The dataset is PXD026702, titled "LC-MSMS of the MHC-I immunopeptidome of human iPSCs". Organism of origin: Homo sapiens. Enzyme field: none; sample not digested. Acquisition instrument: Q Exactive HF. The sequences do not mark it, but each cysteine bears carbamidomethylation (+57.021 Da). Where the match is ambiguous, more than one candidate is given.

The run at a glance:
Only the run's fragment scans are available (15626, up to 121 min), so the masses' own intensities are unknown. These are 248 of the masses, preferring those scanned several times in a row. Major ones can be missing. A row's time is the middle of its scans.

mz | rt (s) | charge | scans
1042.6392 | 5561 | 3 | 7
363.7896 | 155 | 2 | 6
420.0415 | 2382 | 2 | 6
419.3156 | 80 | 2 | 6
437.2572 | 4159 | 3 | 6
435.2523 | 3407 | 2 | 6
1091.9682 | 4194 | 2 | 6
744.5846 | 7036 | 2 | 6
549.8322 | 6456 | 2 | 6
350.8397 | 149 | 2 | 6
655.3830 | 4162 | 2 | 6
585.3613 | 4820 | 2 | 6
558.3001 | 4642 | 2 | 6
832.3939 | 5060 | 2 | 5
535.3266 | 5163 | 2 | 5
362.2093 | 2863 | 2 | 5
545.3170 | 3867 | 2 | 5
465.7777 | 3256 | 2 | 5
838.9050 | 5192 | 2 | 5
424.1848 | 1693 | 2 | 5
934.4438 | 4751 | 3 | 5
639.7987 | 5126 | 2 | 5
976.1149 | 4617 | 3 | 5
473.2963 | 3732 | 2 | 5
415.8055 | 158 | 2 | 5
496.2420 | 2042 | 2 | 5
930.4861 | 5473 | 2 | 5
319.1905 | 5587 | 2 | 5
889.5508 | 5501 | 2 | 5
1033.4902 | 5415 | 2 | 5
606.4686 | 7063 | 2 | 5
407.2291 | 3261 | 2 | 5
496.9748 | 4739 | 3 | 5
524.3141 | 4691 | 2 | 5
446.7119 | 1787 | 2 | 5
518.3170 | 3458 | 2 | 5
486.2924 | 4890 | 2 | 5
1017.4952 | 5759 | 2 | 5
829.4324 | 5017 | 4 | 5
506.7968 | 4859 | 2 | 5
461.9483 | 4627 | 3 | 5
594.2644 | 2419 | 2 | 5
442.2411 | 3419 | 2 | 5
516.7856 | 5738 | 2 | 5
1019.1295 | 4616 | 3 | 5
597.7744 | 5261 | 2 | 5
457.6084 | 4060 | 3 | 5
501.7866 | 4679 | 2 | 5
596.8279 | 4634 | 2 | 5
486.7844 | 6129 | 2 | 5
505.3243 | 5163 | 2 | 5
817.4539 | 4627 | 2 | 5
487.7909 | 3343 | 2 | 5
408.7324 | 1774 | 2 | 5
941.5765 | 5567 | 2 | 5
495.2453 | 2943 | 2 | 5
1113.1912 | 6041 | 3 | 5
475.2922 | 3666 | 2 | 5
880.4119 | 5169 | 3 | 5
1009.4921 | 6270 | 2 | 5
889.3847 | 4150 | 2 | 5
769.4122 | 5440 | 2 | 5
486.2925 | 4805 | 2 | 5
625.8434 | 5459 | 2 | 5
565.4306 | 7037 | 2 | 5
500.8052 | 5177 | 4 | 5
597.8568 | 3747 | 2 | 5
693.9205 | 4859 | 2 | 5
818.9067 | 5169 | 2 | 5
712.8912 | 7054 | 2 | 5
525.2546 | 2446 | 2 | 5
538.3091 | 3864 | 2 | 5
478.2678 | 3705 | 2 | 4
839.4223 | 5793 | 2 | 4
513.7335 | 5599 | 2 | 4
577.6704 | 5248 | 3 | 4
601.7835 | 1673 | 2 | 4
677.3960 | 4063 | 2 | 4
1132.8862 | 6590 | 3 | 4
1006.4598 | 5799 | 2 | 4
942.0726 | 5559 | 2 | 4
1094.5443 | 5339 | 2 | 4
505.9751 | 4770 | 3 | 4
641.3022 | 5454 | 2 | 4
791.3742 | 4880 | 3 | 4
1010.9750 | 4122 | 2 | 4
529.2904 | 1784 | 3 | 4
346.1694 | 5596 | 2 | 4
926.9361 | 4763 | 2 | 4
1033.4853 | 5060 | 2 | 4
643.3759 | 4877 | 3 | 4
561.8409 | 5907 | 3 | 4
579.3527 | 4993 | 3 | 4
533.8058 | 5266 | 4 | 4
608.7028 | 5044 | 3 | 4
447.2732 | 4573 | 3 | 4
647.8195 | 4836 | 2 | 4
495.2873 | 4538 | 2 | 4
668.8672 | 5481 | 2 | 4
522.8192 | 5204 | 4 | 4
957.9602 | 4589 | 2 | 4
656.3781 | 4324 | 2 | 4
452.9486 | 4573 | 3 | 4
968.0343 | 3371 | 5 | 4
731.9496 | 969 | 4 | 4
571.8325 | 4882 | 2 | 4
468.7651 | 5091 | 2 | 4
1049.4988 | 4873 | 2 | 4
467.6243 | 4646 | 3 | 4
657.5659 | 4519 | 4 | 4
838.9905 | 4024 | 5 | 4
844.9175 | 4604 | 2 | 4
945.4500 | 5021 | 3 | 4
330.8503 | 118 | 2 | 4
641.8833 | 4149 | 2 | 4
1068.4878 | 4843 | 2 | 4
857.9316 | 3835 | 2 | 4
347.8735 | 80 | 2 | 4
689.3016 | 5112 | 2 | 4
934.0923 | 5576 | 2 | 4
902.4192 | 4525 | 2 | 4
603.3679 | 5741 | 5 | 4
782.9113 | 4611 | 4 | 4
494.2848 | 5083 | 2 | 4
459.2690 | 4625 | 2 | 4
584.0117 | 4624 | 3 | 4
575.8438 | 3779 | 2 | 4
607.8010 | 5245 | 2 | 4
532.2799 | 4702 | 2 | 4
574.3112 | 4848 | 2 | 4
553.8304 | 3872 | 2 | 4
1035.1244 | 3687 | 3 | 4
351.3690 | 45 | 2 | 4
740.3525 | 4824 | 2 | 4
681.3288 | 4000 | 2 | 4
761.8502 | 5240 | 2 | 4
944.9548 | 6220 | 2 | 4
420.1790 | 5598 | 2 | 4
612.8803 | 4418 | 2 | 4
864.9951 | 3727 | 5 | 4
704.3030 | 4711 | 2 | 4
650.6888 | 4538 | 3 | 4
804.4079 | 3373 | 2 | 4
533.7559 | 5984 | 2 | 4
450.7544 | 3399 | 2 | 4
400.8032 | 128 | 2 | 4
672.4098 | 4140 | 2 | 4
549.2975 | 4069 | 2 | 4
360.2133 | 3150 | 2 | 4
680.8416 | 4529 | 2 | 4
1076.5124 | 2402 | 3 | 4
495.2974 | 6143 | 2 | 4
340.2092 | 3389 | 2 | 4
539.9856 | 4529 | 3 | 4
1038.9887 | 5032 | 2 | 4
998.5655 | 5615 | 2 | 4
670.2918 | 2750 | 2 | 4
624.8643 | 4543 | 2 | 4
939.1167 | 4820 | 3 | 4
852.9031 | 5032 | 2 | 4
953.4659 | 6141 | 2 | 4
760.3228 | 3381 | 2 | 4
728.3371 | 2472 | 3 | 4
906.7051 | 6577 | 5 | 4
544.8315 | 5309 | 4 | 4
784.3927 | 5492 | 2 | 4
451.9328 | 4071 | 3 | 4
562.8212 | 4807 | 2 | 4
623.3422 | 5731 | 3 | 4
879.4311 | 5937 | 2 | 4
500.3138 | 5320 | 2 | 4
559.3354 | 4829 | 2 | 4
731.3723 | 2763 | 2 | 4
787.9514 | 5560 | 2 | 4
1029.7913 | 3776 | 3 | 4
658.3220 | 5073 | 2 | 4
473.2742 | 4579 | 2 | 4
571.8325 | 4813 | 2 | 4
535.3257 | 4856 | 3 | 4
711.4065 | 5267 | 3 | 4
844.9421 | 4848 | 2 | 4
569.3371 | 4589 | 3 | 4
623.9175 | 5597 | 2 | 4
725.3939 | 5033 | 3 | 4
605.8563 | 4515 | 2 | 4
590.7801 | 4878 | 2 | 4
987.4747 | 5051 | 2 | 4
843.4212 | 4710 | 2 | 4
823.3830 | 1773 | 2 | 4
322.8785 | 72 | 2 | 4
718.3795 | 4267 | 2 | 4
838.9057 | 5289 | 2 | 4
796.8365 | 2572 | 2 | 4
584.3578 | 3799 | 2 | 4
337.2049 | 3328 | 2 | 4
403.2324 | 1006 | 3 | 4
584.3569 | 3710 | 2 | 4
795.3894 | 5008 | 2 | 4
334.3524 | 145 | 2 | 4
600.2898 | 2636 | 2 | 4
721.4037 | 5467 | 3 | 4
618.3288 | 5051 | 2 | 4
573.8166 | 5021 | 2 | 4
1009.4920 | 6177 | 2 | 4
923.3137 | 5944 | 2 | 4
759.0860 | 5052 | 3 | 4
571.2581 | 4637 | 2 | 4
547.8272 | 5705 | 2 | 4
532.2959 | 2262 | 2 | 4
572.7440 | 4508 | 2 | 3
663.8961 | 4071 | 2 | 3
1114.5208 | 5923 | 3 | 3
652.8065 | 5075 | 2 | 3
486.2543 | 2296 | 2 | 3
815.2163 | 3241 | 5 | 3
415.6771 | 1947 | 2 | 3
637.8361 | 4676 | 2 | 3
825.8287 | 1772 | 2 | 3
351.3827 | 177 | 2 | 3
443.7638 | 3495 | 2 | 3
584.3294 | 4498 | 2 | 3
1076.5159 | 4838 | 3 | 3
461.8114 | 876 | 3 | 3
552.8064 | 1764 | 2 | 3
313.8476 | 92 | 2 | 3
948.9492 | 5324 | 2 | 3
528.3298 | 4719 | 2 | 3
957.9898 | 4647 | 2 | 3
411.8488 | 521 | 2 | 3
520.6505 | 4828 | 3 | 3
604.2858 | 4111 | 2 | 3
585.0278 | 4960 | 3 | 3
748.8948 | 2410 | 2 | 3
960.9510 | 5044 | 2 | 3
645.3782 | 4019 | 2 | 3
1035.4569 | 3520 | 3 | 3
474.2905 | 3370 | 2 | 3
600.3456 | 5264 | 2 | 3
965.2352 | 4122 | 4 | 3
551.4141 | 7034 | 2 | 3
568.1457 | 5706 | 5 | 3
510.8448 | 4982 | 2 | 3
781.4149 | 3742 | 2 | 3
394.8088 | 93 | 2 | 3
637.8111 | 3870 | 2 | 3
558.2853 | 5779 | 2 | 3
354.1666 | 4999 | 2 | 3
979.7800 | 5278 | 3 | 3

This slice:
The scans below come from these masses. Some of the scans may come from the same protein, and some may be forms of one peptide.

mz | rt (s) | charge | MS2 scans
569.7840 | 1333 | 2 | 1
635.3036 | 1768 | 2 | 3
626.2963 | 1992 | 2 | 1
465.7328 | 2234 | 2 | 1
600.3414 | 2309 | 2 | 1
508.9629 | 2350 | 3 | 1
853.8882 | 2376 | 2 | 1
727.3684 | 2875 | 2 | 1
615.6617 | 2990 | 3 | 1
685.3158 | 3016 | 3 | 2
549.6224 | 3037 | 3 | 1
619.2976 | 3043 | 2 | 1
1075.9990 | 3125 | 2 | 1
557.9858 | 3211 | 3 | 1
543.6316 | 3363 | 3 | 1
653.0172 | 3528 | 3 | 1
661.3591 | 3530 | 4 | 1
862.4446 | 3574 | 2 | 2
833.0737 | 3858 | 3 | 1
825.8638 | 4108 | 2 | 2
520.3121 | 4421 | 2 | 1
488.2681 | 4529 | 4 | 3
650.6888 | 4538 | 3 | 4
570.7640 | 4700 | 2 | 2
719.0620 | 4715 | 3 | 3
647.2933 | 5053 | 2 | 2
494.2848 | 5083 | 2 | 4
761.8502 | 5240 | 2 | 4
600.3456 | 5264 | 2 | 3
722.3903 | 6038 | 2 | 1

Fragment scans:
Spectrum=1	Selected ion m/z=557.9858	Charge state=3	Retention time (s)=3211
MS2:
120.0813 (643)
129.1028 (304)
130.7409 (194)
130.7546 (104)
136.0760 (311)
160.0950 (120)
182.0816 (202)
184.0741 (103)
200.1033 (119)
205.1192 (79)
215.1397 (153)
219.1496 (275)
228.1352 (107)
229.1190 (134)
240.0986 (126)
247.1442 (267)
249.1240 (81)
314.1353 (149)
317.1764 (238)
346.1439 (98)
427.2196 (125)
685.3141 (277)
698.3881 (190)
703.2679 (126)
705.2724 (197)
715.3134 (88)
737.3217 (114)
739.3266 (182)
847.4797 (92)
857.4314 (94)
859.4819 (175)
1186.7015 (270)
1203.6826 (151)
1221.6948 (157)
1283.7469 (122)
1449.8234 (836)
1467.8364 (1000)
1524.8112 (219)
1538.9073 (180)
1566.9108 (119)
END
Interpreted peaks:
120.08 immonium F
205.12 y(2)
219.15 a(2)
229.12 VE internal
247.14 b(2)
1186.70 b(11)
1283.75 b(12)
1449.82 b(14)-H2O
1467.84 b(14)
1538.91 a(15)
1566.91 b(15)
Top hit: FVVEKTAAARLPPSVS (90%)

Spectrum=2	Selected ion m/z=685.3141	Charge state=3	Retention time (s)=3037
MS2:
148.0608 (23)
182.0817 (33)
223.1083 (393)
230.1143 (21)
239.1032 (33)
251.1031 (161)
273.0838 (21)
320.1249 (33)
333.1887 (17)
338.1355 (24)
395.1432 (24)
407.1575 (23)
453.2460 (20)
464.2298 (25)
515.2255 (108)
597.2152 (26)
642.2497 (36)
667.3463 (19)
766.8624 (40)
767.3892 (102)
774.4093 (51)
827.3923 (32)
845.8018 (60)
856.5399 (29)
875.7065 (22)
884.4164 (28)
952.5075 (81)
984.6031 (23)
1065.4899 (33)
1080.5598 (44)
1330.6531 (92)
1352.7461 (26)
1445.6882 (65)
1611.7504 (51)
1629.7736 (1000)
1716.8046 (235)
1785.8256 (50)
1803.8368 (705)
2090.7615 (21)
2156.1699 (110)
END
Interpreted peaks:
223.11 a(2)
251.10 b(2)
320.12 b(3)-H2O
333.19 y(3)
338.14 b(3)
407.16 b(4)-H2O
464.23 y(4)
766.86 y(14)++
767.39 y(7)
952.51 y(9)
1080.56 y(10)
1330.65 y(12)
1445.69 y(13)
1611.75 y(15)-H2O
1629.77 y(15)
1716.80 y(16)
1785.83 y(17)-H2O
1803.84 y(17)
Top hit: SYSSPSDSYQGKGFVMSRA (99%)

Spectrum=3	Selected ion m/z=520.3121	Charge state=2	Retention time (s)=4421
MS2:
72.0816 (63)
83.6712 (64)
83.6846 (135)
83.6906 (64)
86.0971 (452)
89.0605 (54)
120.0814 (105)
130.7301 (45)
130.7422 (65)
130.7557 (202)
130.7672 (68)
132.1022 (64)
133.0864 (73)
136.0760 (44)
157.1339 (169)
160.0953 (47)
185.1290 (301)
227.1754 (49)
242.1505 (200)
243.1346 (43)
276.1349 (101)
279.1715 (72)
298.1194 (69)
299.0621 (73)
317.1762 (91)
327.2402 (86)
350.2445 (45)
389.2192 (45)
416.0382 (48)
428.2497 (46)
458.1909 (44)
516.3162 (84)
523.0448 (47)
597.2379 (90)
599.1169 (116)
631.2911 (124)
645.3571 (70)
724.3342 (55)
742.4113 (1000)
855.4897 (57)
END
Interpreted peaks:
72.08 immonium V
86.10 immonium L/I
157.13 a(2)
185.13 b(2)
227.18 LL internal
243.13 EL internal
428.25 y(7)++
516.32 y(4)
645.36 y(5)
742.41 y(6)
855.49 y(7)
Top hit: ALLPELREV (98%)

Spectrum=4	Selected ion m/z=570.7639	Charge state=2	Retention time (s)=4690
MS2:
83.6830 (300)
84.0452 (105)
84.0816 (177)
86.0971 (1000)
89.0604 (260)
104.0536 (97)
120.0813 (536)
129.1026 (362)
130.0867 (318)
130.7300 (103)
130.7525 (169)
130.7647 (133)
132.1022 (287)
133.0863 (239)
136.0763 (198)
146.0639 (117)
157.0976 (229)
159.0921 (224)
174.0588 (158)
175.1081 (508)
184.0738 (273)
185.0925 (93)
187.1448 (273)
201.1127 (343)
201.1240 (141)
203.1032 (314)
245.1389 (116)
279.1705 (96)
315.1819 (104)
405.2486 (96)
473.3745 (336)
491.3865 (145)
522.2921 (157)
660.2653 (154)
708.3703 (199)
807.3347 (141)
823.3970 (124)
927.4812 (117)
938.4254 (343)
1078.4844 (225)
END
Interpreted peaks:
84.08 immonium K-NH3
86.10 immonium L/I
120.08 immonium F
132.10 y(1)
159.09 immonium W
175.11 a(2)
185.09 b(2)-H2O
203.10 b(2)
279.17 y(2)
315.18 WK internal
522.29 y(4)
708.37 y(5)
823.40 y(6)
938.43 y(7)
Top hit: TTDDWKDFL (99%)

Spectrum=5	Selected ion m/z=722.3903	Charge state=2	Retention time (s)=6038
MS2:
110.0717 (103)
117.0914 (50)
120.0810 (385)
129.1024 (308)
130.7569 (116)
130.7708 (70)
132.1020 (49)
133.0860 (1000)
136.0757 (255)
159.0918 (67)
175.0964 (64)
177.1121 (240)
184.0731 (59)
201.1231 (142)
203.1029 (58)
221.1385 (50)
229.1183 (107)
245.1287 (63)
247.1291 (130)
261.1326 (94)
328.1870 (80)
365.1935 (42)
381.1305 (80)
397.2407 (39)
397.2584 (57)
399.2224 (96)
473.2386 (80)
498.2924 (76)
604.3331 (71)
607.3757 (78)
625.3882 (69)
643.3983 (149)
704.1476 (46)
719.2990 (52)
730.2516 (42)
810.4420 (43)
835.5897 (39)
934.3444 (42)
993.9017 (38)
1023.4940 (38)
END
Interpreted peaks:
120.08 immonium F
132.10 y(1)
229.12 y(2)-H2O
247.13 y(2)
328.19 b(3)
498.29 b(5)
604.33 y(5)
Top hit: VDIVAINDPFIDL (90%)

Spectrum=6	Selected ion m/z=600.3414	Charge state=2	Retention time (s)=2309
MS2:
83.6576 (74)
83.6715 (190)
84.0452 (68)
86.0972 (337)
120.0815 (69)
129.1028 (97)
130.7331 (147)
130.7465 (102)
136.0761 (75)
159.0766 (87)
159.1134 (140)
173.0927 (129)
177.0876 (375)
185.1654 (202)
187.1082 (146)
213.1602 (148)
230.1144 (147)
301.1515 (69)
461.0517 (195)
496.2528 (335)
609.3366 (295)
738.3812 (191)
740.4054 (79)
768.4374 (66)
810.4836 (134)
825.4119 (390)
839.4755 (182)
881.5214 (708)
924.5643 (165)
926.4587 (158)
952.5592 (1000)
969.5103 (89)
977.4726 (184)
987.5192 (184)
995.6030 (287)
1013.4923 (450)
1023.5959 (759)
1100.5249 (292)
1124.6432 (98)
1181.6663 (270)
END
Interpreted peaks:
84.05 immonium E-H2O
86.10 immonium L/I
159.08 y(2)-H2O
173.09 AT internal
177.09 y(2)
185.17 a(2)
213.16 b(2)
230.11 y(3)-H2O
301.15 y(4)-H2O
810.48 b(8)
881.52 b(9)
924.56 a(10)
952.56 b(10)
969.51 y(11)-H2O
987.52 y(11)
995.60 a(11)
1023.60 b(11)
1124.64 b(12)
Top hit: IVIERGAAAAATG (99%)

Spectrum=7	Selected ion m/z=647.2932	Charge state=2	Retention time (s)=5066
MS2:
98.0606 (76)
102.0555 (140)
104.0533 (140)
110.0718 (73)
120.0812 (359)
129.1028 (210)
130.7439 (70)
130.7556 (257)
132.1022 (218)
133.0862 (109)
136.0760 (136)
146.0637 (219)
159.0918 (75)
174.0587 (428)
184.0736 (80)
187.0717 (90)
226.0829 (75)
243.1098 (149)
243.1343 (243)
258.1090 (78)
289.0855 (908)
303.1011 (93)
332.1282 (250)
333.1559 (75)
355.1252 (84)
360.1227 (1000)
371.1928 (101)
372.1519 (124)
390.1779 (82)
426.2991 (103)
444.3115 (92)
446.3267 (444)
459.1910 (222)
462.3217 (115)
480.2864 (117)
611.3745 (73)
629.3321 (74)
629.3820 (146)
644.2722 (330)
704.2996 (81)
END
Interpreted peaks:
102.06 immonium E
104.05 immonium M
120.08 immonium F
132.10 y(1)
146.06 a(1)
174.06 b(1)
187.07 DA internal
243.11 NQ internal
243.13 y(2)-H2O
258.11 QE internal
289.09 b(2)
332.13 a(3)
333.16 NAF internal
360.12 b(3)
371.19 y(3)-H2O
372.15 NQE internal
390.18 FNQ internal
459.19 b(4)
644.27 b(6)
Top hit: (ac)-MDAVNAFNQEL (99%)

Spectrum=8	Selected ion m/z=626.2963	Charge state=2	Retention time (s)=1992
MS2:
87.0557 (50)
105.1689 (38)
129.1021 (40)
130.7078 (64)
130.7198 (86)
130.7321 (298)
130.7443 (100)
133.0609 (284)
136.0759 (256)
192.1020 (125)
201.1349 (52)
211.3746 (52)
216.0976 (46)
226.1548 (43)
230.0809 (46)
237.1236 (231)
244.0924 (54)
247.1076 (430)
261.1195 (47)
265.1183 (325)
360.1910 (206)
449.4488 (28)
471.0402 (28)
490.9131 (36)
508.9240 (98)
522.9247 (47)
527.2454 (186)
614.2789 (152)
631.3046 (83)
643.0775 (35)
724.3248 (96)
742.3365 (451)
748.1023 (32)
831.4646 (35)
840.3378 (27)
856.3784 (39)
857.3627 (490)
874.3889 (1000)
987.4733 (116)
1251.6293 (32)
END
Interpreted peaks:
87.06 immonium N
133.06 y(1)
136.08 immonium Y
216.10 SQ internal
226.15 PK internal
237.12 a(2)
244.09 y(2)-NH3
247.11 b(2)-H2O
261.12 y(2)
265.12 b(2)
360.19 b(3)-H2O
527.25 PKDAD internal
614.28 PKDADS internal
856.38 y(8)-H2O
857.36 y(8)-NH3
874.39 y(8)
987.47 y(9)
Top hit: YTIPKDADSQN (90%)

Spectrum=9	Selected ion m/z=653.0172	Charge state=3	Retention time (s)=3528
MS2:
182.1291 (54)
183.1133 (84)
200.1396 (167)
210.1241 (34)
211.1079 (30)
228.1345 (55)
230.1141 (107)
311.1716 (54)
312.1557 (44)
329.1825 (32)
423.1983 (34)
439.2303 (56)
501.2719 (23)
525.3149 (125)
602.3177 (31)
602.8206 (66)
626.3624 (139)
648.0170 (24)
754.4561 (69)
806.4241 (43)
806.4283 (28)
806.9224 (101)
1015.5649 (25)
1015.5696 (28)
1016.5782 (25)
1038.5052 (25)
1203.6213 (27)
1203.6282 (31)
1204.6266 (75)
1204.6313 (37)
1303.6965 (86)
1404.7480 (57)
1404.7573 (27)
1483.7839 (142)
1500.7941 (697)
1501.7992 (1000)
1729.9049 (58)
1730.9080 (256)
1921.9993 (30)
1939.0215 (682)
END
Interpreted peaks:
200.14 a(2)
210.12 b(2)-H2O
211.11 b(2)-NH3
228.13 b(2)
311.17 b(3)-H2O
312.16 b(3)-NH3
329.18 b(3)
439.23 b(4)-H2O
525.31 y(5)
602.32 y(11)++
626.36 y(6)
754.46 y(7)
806.42 y(15)-NH3++
1015.57 y(9)
1016.58 y(9) isotope
1038.51 b(10)-H2O
1203.63 y(11)
1204.63 y(11) isotope
1483.78 y(14)-NH3
1500.79 y(14)
1501.80 y(14) isotope
1729.90 y(16)
Top hit: QVTQPTVGMNFKTPRGPV (90%)

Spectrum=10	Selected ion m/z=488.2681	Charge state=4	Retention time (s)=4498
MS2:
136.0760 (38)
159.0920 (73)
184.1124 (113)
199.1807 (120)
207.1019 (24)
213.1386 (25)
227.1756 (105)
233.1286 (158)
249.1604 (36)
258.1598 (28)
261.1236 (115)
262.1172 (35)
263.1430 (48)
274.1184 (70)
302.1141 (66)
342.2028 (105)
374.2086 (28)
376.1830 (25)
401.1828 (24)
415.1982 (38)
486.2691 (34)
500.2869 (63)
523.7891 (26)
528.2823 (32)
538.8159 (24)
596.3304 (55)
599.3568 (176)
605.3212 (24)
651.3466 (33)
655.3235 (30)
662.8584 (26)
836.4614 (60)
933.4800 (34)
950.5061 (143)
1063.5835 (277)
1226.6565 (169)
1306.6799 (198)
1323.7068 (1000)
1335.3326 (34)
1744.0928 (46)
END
Interpreted peaks:
136.08 immonium Y
159.09 immonium W
199.18 a(2)
227.18 b(2)
233.13 PY-CO internal
261.12 PY internal
274.12 DW-CO internal
302.11 DW internal
342.20 b(3)
374.21 PYI internal
376.18 y(3)
401.18 DWV internal
415.20 LDW internal
486.27 y(4)-H2O
500.29 a(4)
523.79 y(9)-NH3++
528.28 b(4)
605.32 y(10)-NH3++
651.35 y(5)
836.46 y(7)
933.48 y(8)-NH3
950.51 y(8)
1063.58 y(9)
1226.66 y(10)
1306.68 y(11)-NH3
1323.71 y(11)
Top hit: ILDWVPYINGKFKKDN (99%)

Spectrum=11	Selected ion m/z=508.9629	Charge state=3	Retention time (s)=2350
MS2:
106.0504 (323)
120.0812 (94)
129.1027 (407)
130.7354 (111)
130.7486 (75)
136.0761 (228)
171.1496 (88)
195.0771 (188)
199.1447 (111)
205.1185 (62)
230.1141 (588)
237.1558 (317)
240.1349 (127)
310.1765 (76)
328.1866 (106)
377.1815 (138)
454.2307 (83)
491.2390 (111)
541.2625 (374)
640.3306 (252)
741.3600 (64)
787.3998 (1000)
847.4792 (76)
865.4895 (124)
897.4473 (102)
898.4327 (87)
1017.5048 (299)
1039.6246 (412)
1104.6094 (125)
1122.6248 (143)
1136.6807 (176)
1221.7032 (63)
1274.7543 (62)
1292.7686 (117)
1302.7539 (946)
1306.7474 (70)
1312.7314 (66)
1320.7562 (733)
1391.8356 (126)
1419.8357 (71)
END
Against scan 1, the neutral mass is about 147.07 Da lighter. The peaks in common include scan 1's y(2). Shifted by that mass: that scan's b(11) to 1039.62 (b(10) here), b(12) to 1136.68 (b(11) here), b(14) to 1320.76 (b(13) here), b(15) to 1419.84 (b(14) here).
Interpreted peaks:
106.05 y(1)
171.15 a(2)
199.14 b(2)
205.12 y(2)
310.18 b(3)-H2O
328.19 b(3)
1039.62 b(10)
1136.68 b(11)
1292.77 a(13)
1302.75 b(13)-H2O
1320.76 b(13)
1391.84 a(14)
1419.84 b(14)
Top hit: VVEKTAAARLPPSVS (90%)

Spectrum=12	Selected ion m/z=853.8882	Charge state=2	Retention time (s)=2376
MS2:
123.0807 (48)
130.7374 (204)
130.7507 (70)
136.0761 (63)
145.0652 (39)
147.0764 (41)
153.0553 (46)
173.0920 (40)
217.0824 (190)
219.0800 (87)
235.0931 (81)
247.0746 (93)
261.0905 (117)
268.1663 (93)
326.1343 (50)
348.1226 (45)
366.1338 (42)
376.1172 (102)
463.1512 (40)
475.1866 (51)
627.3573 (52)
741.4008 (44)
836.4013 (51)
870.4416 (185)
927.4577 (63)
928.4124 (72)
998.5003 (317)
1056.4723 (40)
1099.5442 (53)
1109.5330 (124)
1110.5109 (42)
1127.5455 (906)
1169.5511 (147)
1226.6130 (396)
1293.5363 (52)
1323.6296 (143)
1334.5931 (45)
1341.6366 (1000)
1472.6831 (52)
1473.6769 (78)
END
Interpreted peaks:
173.09 b(2)
217.08 y(2)-H2O
219.08 DM-CO internal
235.09 y(2)
247.07 DM internal
261.09 ME internal
268.17 b(3)-H2O
348.12 y(3)-H2O
366.13 y(3)
376.12 DME internal
463.15 y(4)-H2O
475.19 EVDM internal
627.36 b(6)
741.40 b(7)
870.44 b(8)
927.46 b(9)
998.50 b(10)
1099.54 a(11)
1109.53 b(11)-H2O
1110.51 b(11)-NH3
1127.55 b(11)
1226.61 b(12)
1293.54 y(12)
1323.63 b(13)-H2O
1341.64 b(13)
1472.68 b(14)
1473.68 b(14) isotope
Top hit: ATLQGRNEGAEVDMES (99%)

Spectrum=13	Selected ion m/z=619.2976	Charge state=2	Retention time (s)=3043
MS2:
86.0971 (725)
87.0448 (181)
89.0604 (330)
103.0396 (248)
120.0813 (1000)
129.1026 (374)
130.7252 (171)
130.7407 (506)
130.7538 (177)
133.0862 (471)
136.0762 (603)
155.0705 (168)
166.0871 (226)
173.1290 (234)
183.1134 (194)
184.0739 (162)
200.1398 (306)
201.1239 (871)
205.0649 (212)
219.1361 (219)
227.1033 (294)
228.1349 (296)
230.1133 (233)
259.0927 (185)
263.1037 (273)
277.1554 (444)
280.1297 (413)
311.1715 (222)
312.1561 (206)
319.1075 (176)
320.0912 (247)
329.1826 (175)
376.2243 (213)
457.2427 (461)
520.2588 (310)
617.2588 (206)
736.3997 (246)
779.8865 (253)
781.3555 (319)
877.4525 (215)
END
Relative to scan 9, the neutral mass is about 719.45 Da lighter. The peaks in common include that scan's b(2) and b(3). Shifted by that mass: scan 9's y(14) to 781.36 (y(7) here).
Interpreted peaks:
120.08 immonium F
166.09 y(1)
200.14 a(2)
228.13 b(2)
263.10 y(2)-NH3
280.13 y(2)
311.17 b(3)-H2O
312.16 b(3)-NH3
319.11 GM(ox)N internal
329.18 b(3)
457.24 b(4)
736.40 b(7)-H2O
781.36 y(7)
Top hit: QVTQPTVGM(ox)NF (99%)

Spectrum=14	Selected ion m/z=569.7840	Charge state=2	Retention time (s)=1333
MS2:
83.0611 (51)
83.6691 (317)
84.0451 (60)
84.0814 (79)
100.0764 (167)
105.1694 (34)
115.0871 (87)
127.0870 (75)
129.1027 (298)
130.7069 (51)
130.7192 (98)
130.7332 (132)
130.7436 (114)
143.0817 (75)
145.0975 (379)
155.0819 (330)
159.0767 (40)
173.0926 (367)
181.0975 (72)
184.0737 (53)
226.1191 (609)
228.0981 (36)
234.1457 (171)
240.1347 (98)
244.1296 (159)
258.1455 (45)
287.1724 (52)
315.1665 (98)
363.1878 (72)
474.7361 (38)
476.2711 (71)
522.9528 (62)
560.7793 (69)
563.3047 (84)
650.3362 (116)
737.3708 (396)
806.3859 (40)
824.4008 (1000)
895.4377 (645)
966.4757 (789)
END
Interpreted peaks:
84.05 immonium E-H2O
84.08 immonium K-NH3
115.09 AA-CO internal
143.08 AA internal
145.10 a(2)
155.08 b(2)-H2O
159.08 AS internal
173.09 b(2)
226.12 b(3)-H2O
234.15 y(2)
240.13 EK-H2O internal
244.13 b(3)
258.15 EK internal
287.17 a(4)
315.17 b(4)
363.19 y(3)
474.74 y(10)-H2O++
476.27 y(4)
560.78 precursor-H2O++
563.30 y(5)
650.34 y(6)
737.37 y(7)
806.39 y(8)-H2O
824.40 y(8)
895.44 y(9)
966.48 y(10)
Top hit: ATAASSSSLEKS (99%)

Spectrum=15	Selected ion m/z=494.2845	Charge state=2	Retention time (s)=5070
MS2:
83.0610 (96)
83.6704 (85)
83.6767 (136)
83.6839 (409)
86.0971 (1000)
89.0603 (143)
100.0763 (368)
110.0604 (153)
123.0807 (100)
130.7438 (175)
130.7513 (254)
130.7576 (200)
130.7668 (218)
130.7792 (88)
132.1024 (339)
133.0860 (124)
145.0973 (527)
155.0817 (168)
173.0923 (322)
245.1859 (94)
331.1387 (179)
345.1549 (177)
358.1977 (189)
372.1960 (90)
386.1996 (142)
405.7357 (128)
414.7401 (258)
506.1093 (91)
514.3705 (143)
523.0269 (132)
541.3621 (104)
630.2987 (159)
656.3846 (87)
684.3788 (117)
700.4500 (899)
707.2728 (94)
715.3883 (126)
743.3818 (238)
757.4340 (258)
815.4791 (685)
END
Interpreted peaks:
86.10 immonium L/I
132.10 y(1)
145.10 a(2)
155.08 b(2)-H2O
173.09 b(2)
245.19 y(2)
372.20 b(6)++
514.37 y(4)
630.30 b(5)
700.45 y(5)
715.39 a(6)
743.38 b(6)
815.48 y(6)
Top hit: ATDWRLIL (99%)

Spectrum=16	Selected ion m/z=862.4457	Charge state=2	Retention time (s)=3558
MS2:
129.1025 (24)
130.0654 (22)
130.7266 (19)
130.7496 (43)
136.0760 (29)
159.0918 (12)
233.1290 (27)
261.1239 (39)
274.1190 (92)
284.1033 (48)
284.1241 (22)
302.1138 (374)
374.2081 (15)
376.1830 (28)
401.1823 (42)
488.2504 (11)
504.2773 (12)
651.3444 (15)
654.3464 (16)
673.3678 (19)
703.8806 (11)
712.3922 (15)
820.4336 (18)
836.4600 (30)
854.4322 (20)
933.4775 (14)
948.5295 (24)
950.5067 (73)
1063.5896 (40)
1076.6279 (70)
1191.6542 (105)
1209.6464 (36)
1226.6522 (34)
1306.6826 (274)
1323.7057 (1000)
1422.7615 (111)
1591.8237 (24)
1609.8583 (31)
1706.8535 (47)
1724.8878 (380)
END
Compared with scan 10, this peptide measures about 226.17 Da lighter. Recurring here: scan 10's y(3), y(5), y(7), y(8), y(9), y(10) and y(11). Shifted by that mass: that scan's b(4) to 302.11 (b(2) here).
Interpreted peaks:
136.08 immonium Y
159.09 immonium W
233.13 PY-CO internal
261.12 PY internal
274.12 a(2)
284.10 b(2)-H2O
302.11 b(2)
374.21 PYI internal
376.18 y(3)
401.18 b(3)
488.25 PYIN internal
504.28 y(4)
651.34 y(5)
673.37 PYINGK internal
836.46 y(7)
933.48 y(8)-NH3
950.51 y(8)
1063.59 y(9)
1226.65 y(10)
1306.68 y(11)-NH3
1323.71 y(11)
1422.76 y(12)
1591.82 b(13)
Top hit: DWVPYINGKFKKDN (99%)

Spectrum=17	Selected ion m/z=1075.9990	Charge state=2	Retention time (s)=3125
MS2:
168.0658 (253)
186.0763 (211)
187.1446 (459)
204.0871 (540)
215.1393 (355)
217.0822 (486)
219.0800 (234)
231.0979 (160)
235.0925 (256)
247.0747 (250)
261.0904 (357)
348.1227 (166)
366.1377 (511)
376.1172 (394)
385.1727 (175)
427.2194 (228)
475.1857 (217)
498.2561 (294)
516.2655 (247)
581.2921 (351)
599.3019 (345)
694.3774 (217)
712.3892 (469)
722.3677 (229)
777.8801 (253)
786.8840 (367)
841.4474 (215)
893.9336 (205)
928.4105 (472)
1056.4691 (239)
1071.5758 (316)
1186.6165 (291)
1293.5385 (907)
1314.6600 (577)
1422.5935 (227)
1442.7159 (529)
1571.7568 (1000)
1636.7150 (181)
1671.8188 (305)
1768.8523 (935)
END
Relative to scan 12, the neutral mass is about 444.22 Da heavier. The peaks in common include that scan's y(2), y(3) and y(12). Shifted by that mass: scan 12's b(6) to 1071.58 (b(10) here), b(8) to 1314.66 (b(12) here), b(10) to 1442.72 (b(14) here), b(11) to 1571.76 (b(15) here).
Interpreted peaks:
187.14 a(2)
215.14 b(2)
217.08 y(2)-H2O
219.08 DM-CO internal
231.10 TE internal
235.09 y(2)
247.07 DM internal
261.09 ME internal
348.12 y(3)-H2O
366.14 y(3)
376.12 DME internal
427.22 b(4)-H2O
475.19 EVDM internal
498.26 b(5)-H2O
516.27 b(5)
599.30 b(6)-H2O
712.39 b(7)-H2O
777.88 b(15)-NH3++
1071.58 b(10)
1293.54 y(12)
1314.66 b(12)
1442.72 b(14)
1571.76 b(15)
1768.85 b(17)-NH3
Top hit: TLTEATLQGRNEGAEVDMES (90%)

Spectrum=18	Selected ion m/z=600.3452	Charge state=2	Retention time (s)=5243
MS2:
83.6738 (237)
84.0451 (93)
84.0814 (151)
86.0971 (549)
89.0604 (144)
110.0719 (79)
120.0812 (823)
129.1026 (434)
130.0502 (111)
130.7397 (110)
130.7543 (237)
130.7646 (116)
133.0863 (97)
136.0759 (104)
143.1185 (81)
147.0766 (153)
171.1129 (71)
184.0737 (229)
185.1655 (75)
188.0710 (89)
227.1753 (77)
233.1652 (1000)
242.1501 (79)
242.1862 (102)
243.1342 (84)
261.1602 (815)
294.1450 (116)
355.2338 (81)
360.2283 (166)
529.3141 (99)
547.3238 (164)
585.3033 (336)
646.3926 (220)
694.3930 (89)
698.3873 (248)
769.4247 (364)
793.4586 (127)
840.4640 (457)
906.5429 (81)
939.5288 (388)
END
Interpreted peaks:
84.05 immonium Q-NH3
84.08 immonium K-NH3
86.10 immonium L/I
120.08 immonium F
130.05 y(1)-NH3
136.08 immonium Y
143.12 VA-CO internal
147.08 y(1)
171.11 VA internal
233.17 a(2)
242.15 VAA internal
242.19 LK internal
261.16 b(2)
294.15 y(2)
355.23 LVAA internal
360.23 b(3)
585.30 y(4)
698.39 y(5)
769.42 y(6)
840.46 y(7)
906.54 b(8)
939.53 y(8)
Top hit: FLVAALKYFQ (99%)

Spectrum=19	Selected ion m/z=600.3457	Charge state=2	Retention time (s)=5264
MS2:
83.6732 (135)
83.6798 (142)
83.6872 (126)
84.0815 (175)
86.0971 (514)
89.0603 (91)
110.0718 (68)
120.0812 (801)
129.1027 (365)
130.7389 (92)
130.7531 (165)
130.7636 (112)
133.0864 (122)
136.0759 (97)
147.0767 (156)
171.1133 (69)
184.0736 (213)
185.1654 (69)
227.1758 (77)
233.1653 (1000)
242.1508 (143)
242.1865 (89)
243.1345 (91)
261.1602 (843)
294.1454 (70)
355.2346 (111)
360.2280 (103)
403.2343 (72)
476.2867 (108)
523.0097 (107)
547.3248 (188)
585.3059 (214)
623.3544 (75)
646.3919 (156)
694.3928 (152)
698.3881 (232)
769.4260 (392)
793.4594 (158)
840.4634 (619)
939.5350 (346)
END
Same precursor as scan 18 and at about the same time. Recurring here: that scan's b(3), y(1), y(2), y(4), y(5), y(6), y(7) and y(8).
Interpreted peaks:
84.08 immonium K-NH3
86.10 immonium L/I
120.08 immonium F
136.08 immonium Y
147.08 y(1)
171.11 VA internal
233.17 a(2)
242.15 VAA internal
242.19 LK internal
261.16 b(2)
294.15 y(2)
355.23 LVAA internal
360.23 b(3)
476.29 ALKY internal
585.31 y(4)
698.39 y(5)
769.43 y(6)
840.46 y(7)
939.54 y(8)
Top hit: FLVAALKYFQ (99%)

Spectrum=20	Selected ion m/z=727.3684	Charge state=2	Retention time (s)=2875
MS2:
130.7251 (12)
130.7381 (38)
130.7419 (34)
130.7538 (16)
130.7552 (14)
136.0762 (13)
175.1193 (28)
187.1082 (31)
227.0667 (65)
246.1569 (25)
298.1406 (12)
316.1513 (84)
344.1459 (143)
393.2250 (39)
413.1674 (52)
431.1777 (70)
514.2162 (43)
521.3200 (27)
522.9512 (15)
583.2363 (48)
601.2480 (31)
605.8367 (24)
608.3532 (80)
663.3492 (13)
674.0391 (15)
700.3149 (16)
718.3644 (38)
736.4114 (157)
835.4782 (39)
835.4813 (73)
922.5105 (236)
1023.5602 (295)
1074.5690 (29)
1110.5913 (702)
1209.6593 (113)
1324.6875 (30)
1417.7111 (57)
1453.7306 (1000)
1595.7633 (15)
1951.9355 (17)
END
Interpreted peaks:
175.12 y(1)
187.11 VS internal
227.07 b(2)-H2O
246.16 y(2)
316.15 a(3)
344.15 b(3)
393.23 y(3)
413.17 b(4)-H2O
431.18 b(4)
514.22 b(5)-H2O
521.32 y(4)
601.25 b(6)-H2O
608.35 y(5)
700.31 b(7)-H2O
718.36 precursor-H2O++
736.41 y(6)
835.48 y(7)
922.51 y(8)
1023.56 y(9)
1110.59 y(10)
1209.66 y(11)
1324.69 y(12)
1453.73 precursor
Top hit: (ac)-SDVSTSVQSKFAR (99%)

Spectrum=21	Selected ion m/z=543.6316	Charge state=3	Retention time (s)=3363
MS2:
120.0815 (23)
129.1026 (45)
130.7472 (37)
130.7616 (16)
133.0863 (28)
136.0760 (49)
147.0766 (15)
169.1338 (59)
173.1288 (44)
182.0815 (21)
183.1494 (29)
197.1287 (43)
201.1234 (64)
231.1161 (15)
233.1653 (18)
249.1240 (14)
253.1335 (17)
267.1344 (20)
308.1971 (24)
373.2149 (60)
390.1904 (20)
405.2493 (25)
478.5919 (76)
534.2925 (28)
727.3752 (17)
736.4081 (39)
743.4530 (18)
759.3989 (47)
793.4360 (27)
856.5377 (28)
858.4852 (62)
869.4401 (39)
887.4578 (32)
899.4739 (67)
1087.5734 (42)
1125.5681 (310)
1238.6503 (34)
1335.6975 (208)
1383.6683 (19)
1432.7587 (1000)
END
Interpreted peaks:
136.08 immonium Y
169.13 a(2)
197.13 b(2)
308.20 PPL internal
405.25 PPLP internal
534.29 PPLPE internal
736.41 y(7)
899.47 y(8)
1125.57 y(10)
1238.65 y(11)
1335.70 y(12)
1432.76 y(13)
Top hit: PVPPLPEYGGKVRYG (90%)

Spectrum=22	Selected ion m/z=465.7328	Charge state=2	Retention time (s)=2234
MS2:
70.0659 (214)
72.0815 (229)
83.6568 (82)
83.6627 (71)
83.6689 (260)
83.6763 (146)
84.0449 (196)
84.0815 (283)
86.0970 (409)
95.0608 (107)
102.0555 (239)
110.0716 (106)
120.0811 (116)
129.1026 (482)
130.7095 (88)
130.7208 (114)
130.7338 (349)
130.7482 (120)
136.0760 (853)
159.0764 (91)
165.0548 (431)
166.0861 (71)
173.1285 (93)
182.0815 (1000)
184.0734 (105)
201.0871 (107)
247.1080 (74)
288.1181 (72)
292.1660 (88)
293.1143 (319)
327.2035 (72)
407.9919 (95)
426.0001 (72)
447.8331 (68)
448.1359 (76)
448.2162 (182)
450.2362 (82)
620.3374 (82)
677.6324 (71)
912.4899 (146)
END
Interpreted peaks: none
Top hit: unidentified

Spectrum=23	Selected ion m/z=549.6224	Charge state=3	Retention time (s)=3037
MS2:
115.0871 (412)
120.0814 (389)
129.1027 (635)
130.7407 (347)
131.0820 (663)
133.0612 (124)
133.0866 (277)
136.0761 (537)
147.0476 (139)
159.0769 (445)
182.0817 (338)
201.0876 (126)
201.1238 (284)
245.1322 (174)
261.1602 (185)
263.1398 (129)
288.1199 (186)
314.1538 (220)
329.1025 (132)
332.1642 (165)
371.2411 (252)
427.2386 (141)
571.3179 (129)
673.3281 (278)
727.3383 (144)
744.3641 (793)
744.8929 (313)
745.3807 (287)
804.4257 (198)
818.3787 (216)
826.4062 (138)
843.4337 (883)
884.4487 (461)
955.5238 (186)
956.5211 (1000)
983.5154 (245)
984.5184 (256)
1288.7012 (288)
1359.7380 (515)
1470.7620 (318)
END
Interpreted peaks:
120.08 immonium F
131.08 a(2)
133.06 y(1)
159.08 b(2)
201.09 AE internal
288.12 b(3)
571.32 y(11)++
673.33 y(6)
727.34 y(7)-NH3
744.36 y(7)
744.89 y(14)++
804.43 b(8)
826.41 y(8)-NH3
843.43 y(8)
956.52 y(9)
1288.70 y(12)
1359.74 y(13)
1470.76 y(14)-H2O
Top hit: SAEAFGKIVAERPGTN (99%)

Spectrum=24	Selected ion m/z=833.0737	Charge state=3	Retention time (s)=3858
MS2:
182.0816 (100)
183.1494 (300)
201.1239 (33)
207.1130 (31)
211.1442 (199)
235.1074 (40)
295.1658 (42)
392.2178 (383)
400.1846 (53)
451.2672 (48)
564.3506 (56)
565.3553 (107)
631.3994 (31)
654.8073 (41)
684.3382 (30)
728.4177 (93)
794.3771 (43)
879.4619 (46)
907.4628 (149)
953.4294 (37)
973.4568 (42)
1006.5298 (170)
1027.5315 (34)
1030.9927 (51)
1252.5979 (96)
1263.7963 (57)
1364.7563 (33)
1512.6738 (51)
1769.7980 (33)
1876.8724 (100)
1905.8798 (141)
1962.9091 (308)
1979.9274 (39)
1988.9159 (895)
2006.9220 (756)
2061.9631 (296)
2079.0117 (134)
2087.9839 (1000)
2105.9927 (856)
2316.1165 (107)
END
Interpreted peaks:
182.08 y(1)
183.15 PI-CO internal
201.12 VT internal
207.11 a(2)
211.14 PI internal
235.11 b(2)
295.17 y(2)
392.22 y(3)
794.38 b(8)
879.46 a(9)
907.46 b(9)
1006.53 b(10)
1252.60 b(12)
1905.88 b(19)
1988.92 b(20)-H2O
2006.92 b(20)
2087.98 b(21)-H2O
2105.99 b(21)
2316.12 b(23)
Top hit: YASGRTTGIVMDSGDGVTHTVPIY (90%)

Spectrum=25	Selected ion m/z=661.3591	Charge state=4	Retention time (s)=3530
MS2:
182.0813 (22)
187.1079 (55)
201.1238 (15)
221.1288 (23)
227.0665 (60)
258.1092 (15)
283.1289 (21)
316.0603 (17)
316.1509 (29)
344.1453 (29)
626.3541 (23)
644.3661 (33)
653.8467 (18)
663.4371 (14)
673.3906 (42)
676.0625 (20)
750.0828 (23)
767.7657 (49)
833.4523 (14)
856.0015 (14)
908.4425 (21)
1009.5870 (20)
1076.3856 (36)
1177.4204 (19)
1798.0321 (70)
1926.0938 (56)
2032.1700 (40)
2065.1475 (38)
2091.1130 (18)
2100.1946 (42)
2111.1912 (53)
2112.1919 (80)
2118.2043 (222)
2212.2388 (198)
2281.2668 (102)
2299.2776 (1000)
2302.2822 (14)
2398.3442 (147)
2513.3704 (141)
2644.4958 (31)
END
Relative to scan 20, this peptide measures about 1188.69 Da heavier. The peaks in common include that scan's b(3). Shifted by that mass: that scan's y(8) to 2111.19 (y(18) here), y(9) to 2212.24 (y(19) here), y(10) to 2299.28 (y(20) here), y(11) to 2398.34 (y(21) here), y(12) to 2513.37 (y(22) here).
Interpreted peaks:
182.08 y(1)
187.11 VS internal
227.07 b(2)-H2O
283.13 y(2)
316.15 a(3)
344.15 b(3)
2111.19 y(18)
2112.19 y(18) isotope
2212.24 y(19)
2281.27 y(20)-H2O
2299.28 y(20)
2398.34 y(21)
2513.37 y(22)
Top hit: (ac)-SDVSTSVQSKFARLAKKKENITY (90%)

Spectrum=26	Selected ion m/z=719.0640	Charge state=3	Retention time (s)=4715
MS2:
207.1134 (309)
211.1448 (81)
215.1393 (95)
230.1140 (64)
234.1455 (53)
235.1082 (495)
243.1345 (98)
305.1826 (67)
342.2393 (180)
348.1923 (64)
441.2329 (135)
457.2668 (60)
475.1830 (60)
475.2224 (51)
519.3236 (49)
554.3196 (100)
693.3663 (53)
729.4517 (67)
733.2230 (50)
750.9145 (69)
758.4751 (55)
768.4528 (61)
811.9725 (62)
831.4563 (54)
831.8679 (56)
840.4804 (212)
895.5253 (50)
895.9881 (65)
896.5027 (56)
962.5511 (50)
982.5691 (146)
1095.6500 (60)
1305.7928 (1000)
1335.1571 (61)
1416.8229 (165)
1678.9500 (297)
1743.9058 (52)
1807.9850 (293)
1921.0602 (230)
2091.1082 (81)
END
Interpreted peaks:
207.11 a(2)
211.14 PL internal
215.14 LE-CO internal
230.11 TQ internal
234.15 y(2)
235.11 b(2)
243.13 LE internal
305.18 y(3)
348.19 b(3)
758.48 y(8)
831.46 y(17)-NH3++
895.53 y(9)
895.99 y(18)-NH3++
982.57 y(10)
1095.65 y(11)
1305.79 y(13)
1416.82 y(14)-NH3
1678.95 y(17)
1807.99 y(18)
1921.06 y(19)
Top hit: YALEGSTQPLLSHVALAVASK (99%)

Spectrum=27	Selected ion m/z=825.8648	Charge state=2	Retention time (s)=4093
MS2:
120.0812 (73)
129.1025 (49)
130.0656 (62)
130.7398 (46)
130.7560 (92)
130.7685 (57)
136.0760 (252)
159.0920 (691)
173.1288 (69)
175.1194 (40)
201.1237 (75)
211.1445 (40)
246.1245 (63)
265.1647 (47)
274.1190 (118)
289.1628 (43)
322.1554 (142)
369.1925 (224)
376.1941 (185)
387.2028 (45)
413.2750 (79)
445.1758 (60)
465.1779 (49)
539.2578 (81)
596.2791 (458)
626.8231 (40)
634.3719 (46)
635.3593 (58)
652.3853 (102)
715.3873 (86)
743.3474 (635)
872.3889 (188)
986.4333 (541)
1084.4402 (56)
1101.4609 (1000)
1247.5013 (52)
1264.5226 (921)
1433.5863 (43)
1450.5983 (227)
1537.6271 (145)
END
Interpreted peaks:
120.08 immonium F
136.08 immonium Y
159.09 immonium W
173.13 a(2)
175.12 y(1)
201.12 b(2)
246.12 SW-CO internal
274.12 SW internal
289.16 y(2)
369.19 b(3)-H2O
376.19 y(3)
387.20 b(3)
465.18 WYD internal
539.26 y(4)
596.28 y(5)
743.35 y(6)
872.39 y(7)
986.43 y(8)
1084.44 y(9)-NH3
1101.46 y(9)
1247.50 y(10)-NH3
1264.52 y(10)
1433.59 y(11)-NH3
1450.60 y(11)
1537.63 y(12)
Top hit: ISWYDNEFGYSNR (99%)

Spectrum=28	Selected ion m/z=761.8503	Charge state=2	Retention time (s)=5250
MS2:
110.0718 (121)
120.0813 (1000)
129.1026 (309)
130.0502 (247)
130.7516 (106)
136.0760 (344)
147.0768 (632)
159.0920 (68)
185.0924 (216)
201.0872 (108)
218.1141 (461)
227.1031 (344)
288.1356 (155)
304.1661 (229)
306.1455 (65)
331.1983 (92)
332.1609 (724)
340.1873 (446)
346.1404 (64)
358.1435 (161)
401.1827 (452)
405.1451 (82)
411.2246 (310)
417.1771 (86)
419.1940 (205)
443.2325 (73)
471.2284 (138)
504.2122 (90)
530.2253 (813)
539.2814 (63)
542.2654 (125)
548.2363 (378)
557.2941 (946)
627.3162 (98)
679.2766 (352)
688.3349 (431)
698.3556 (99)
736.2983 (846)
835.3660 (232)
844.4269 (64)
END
Interpreted peaks:
120.08 immonium F
130.05 y(1)-NH3
147.08 y(1)
185.09 b(2)
201.09 y(2)-NH3
218.11 y(2)
227.10 PE internal
288.14 MGV internal
304.17 a(3)
306.15 AFS internal
331.20 y(3)
332.16 b(3)
340.19 PEI internal
358.14 MPE internal
401.18 b(4)-H2O
405.15 SEMG internal
411.22 PEIA internal
419.19 b(4)
471.23 MPEI internal
530.23 b(5)-H2O
539.28 y(5)-H2O
548.24 b(5)
557.29 y(5)
679.28 b(6)
688.33 y(6)
736.30 b(7)
835.37 b(8)
844.43 y(8)
Top hit: (ac)-AAFSEMGVMPEIAQ (99%)

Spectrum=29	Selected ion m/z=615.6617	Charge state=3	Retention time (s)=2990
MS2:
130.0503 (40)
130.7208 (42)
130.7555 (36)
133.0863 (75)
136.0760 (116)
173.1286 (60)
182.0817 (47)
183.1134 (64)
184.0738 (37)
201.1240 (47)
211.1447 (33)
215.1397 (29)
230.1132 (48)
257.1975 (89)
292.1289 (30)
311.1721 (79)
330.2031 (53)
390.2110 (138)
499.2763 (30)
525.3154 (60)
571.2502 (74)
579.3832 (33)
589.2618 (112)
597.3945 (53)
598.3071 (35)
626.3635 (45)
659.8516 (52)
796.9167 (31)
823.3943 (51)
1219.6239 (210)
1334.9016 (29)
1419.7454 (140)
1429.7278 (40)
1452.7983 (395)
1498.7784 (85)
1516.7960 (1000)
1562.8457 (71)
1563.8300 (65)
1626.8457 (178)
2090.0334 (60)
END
Interpreted peaks:
173.13 a(2)
183.11 b(2)-H2O
201.12 b(2)
215.14 y(2)
230.11 TQ internal
311.17 b(3)-H2O
525.32 y(5)
626.36 y(6)
659.85 y(12)++
1219.62 b(11)
1419.75 y(13)
1452.80 y(14)-CH4SO
1498.78 y(14)-H2O
1516.80 y(14)
1626.85 y(15)-H2O
Top hit: VTQPTVGM(ox)NFKTPRGPV (90%)

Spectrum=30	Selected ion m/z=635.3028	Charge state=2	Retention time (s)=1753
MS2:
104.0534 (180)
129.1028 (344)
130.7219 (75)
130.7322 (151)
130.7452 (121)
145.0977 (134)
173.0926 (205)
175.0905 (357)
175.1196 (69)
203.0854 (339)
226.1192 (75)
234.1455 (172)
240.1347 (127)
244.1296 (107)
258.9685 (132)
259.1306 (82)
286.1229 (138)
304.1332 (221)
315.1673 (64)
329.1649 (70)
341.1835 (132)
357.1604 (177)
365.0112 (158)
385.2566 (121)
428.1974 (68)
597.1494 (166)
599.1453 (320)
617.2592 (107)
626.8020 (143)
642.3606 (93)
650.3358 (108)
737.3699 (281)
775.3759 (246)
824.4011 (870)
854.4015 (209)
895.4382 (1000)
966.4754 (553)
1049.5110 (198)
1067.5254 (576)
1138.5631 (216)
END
Relative to scan 14, the neutral mass is about 131.04 Da heavier. Recurring here: scan 14's y(2), y(6), y(7), y(8), y(9) and y(10). Shifted by that mass: that scan's b(2) to 304.13 (b(3) here).
Interpreted peaks:
104.05 immonium M
145.10 AT-CO internal
173.09 AT internal
175.09 a(2)
203.09 b(2)
226.12 ATA-H2O internal
234.15 y(2)
244.13 ATA internal
286.12 b(3)-H2O
304.13 b(3)
315.17 ATAA internal
357.16 b(4)-H2O
428.20 b(5)-H2O
650.34 y(6)
737.37 y(7)
824.40 y(8)
895.44 y(9)
966.48 y(10)
1049.51 y(11)-H2O
1067.53 y(11)
1138.56 y(12)
Top hit: MATAASSSSLEKS (99%)

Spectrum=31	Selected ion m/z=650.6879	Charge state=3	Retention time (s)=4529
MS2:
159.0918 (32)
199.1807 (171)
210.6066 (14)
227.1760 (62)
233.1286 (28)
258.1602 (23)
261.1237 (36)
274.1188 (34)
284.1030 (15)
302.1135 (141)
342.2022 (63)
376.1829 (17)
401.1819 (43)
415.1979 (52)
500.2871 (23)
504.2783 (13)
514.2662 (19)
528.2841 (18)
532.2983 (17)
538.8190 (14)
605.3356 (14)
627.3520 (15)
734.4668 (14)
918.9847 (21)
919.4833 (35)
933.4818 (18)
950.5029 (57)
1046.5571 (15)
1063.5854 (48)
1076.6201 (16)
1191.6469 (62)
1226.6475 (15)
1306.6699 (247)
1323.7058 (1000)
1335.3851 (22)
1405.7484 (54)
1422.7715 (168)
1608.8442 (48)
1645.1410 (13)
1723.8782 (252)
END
The same neutral mass as scan 10, at another charge. Shared peaks include that scan's b(2), b(3), b(4), y(3), y(8), y(9), y(10) and y(11).
Interpreted peaks:
159.09 immonium W
199.18 a(2)
227.18 b(2)
233.13 PY-CO internal
261.12 PY internal
274.12 DW-CO internal
302.11 DW internal
342.20 b(3)
376.18 y(3)
401.18 DWV internal
415.20 LDW internal
500.29 a(4)
504.28 y(4)
514.27 LDWV internal
528.28 b(4)
532.30 y(9)++
627.35 b(5)
918.98 y(15)++
919.48 y(15)++ isotope
933.48 y(8)-NH3
950.50 y(8)
1046.56 y(9)-NH3
1063.59 y(9)
1226.65 y(10)
1306.67 y(11)-NH3
1323.71 y(11)
1405.75 y(12)-NH3
1422.77 y(12)
1608.84 y(13)
1723.88 y(14)
Top hit: ILDWVPYINGKFKKDN (99%)

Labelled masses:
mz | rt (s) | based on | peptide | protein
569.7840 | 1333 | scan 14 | ATAASSSSLEKS | ACTG1 (or a close relative)
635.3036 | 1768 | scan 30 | MATAASSSSLEKS | ACTG1 (or a close relative)
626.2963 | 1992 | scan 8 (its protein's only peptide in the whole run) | YTIPKDADSQN | COPA (rests on one peptide)
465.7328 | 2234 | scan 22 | no label | -
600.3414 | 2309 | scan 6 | IVIERGAAAAATG | TRIM28
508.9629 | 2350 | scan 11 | VVEKTAAARLPPSVS | MVB12A
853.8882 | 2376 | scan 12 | ATLQGRNEGAEVDMES | C9orf40
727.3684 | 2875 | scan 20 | (ac)-SDVSTSVQSKFAR | L1TD1
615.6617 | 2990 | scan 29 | VTQPTVGM(ox)NFKTPRGPV | RPS17
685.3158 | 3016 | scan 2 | SYSSPSDSYQGKGFVMSRA | NECTIN2
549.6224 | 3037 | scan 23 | SAEAFGKIVAERPGTN | TRIM28
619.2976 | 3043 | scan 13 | QVTQPTVGM(ox)NF | RPS17
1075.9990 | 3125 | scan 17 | TLTEATLQGRNEGAEVDMES | C9orf40
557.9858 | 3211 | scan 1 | FVVEKTAAARLPPSVS | MVB12A
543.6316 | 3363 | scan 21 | PVPPLPEYGGKVRYG | ATP5PB
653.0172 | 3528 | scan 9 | QVTQPTVGMNFKTPRGPV | RPS17
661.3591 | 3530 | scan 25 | (ac)-SDVSTSVQSKFARLAKKKENITY | L1TD1
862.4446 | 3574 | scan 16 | DWVPYINGKFKKDN | UQCR11
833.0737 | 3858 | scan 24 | YASGRTTGIVMDSGDGVTHTVPIY | ACTG1 (or a close relative)
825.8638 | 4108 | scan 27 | ISWYDNEFGYSNR | GAPDH
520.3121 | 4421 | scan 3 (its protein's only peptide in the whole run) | ALLPELREV | CHRNB1 (rests on one peptide)
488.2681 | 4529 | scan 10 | ILDWVPYINGKFKKDN | UQCR11
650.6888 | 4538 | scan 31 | ILDWVPYINGKFKKDN | UQCR11
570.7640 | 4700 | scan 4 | TTDDWKDFL | LTA4H
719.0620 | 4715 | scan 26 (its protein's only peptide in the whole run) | YALEGSTQPLLSHVALAVASK | RAB3GAP2 (rests on one peptide)
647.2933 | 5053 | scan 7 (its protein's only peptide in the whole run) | (ac)-MDAVNAFNQEL | SCAF4 (rests on one peptide)
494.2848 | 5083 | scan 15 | ATDWRLIL | UQCR11
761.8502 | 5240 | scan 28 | (ac)-AAFSEMGVMPEIAQ | DDX1
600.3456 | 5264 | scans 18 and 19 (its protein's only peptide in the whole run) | FLVAALKYFQ | FAM135A (rests on one peptide)
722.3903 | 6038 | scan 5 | VDIVAINDPFIDL | GAPDH

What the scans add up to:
- Scans 1 and 11: 2 peptides of Multivesicular body subunit 12A (MVB12A, Q96EY5). These scans cover residues 258-273 of its 273 residues.
- Scans 5 and 27: 2 peptides of Glyceraldehyde-3-phosphate dehydrogenase (GAPDH, P04406). These scans cover residues 28-40 and 311-323 of its 335 residues.
- Scans 6 and 23: 2 peptides of Transcription intermediary factor 1-beta (TRIM28, Q13263). These scans cover residues 401-416 and 520-532 of its 835 residues.
- Scans 9, 13 and 29: 3 peptides of Small ribosomal subunit protein eS17 (RPS17, P08708). These scans cover residues 118-135 of its 135 residues.
- Scans 10, 15, 16 and 31: 3 peptides of Cytochrome b-c1 complex subunit 10 (UQCR11, O14957). These scans cover residues 35-56 of its 56 residues.
- Scans 12 and 17: 2 peptides of Uncharacterized protein C9orf40 (C9orf40, Q8IXQ3). These scans cover residues 175-194 of its 194 residues.
- Scans 14, 24 and 30: 3 peptides of Actin, cytoplasmic 2 (ACTG1, P63261). These scans cover residues 143-166 and 227-239 of its 375 residues. Each could also come from a close relative.
- Scans 20 and 25: 2 peptides of LINE-1 type transposase domain-containing protein 1 (L1TD1, Q5T7N2). These scans cover residues 2-24 of its 865 residues.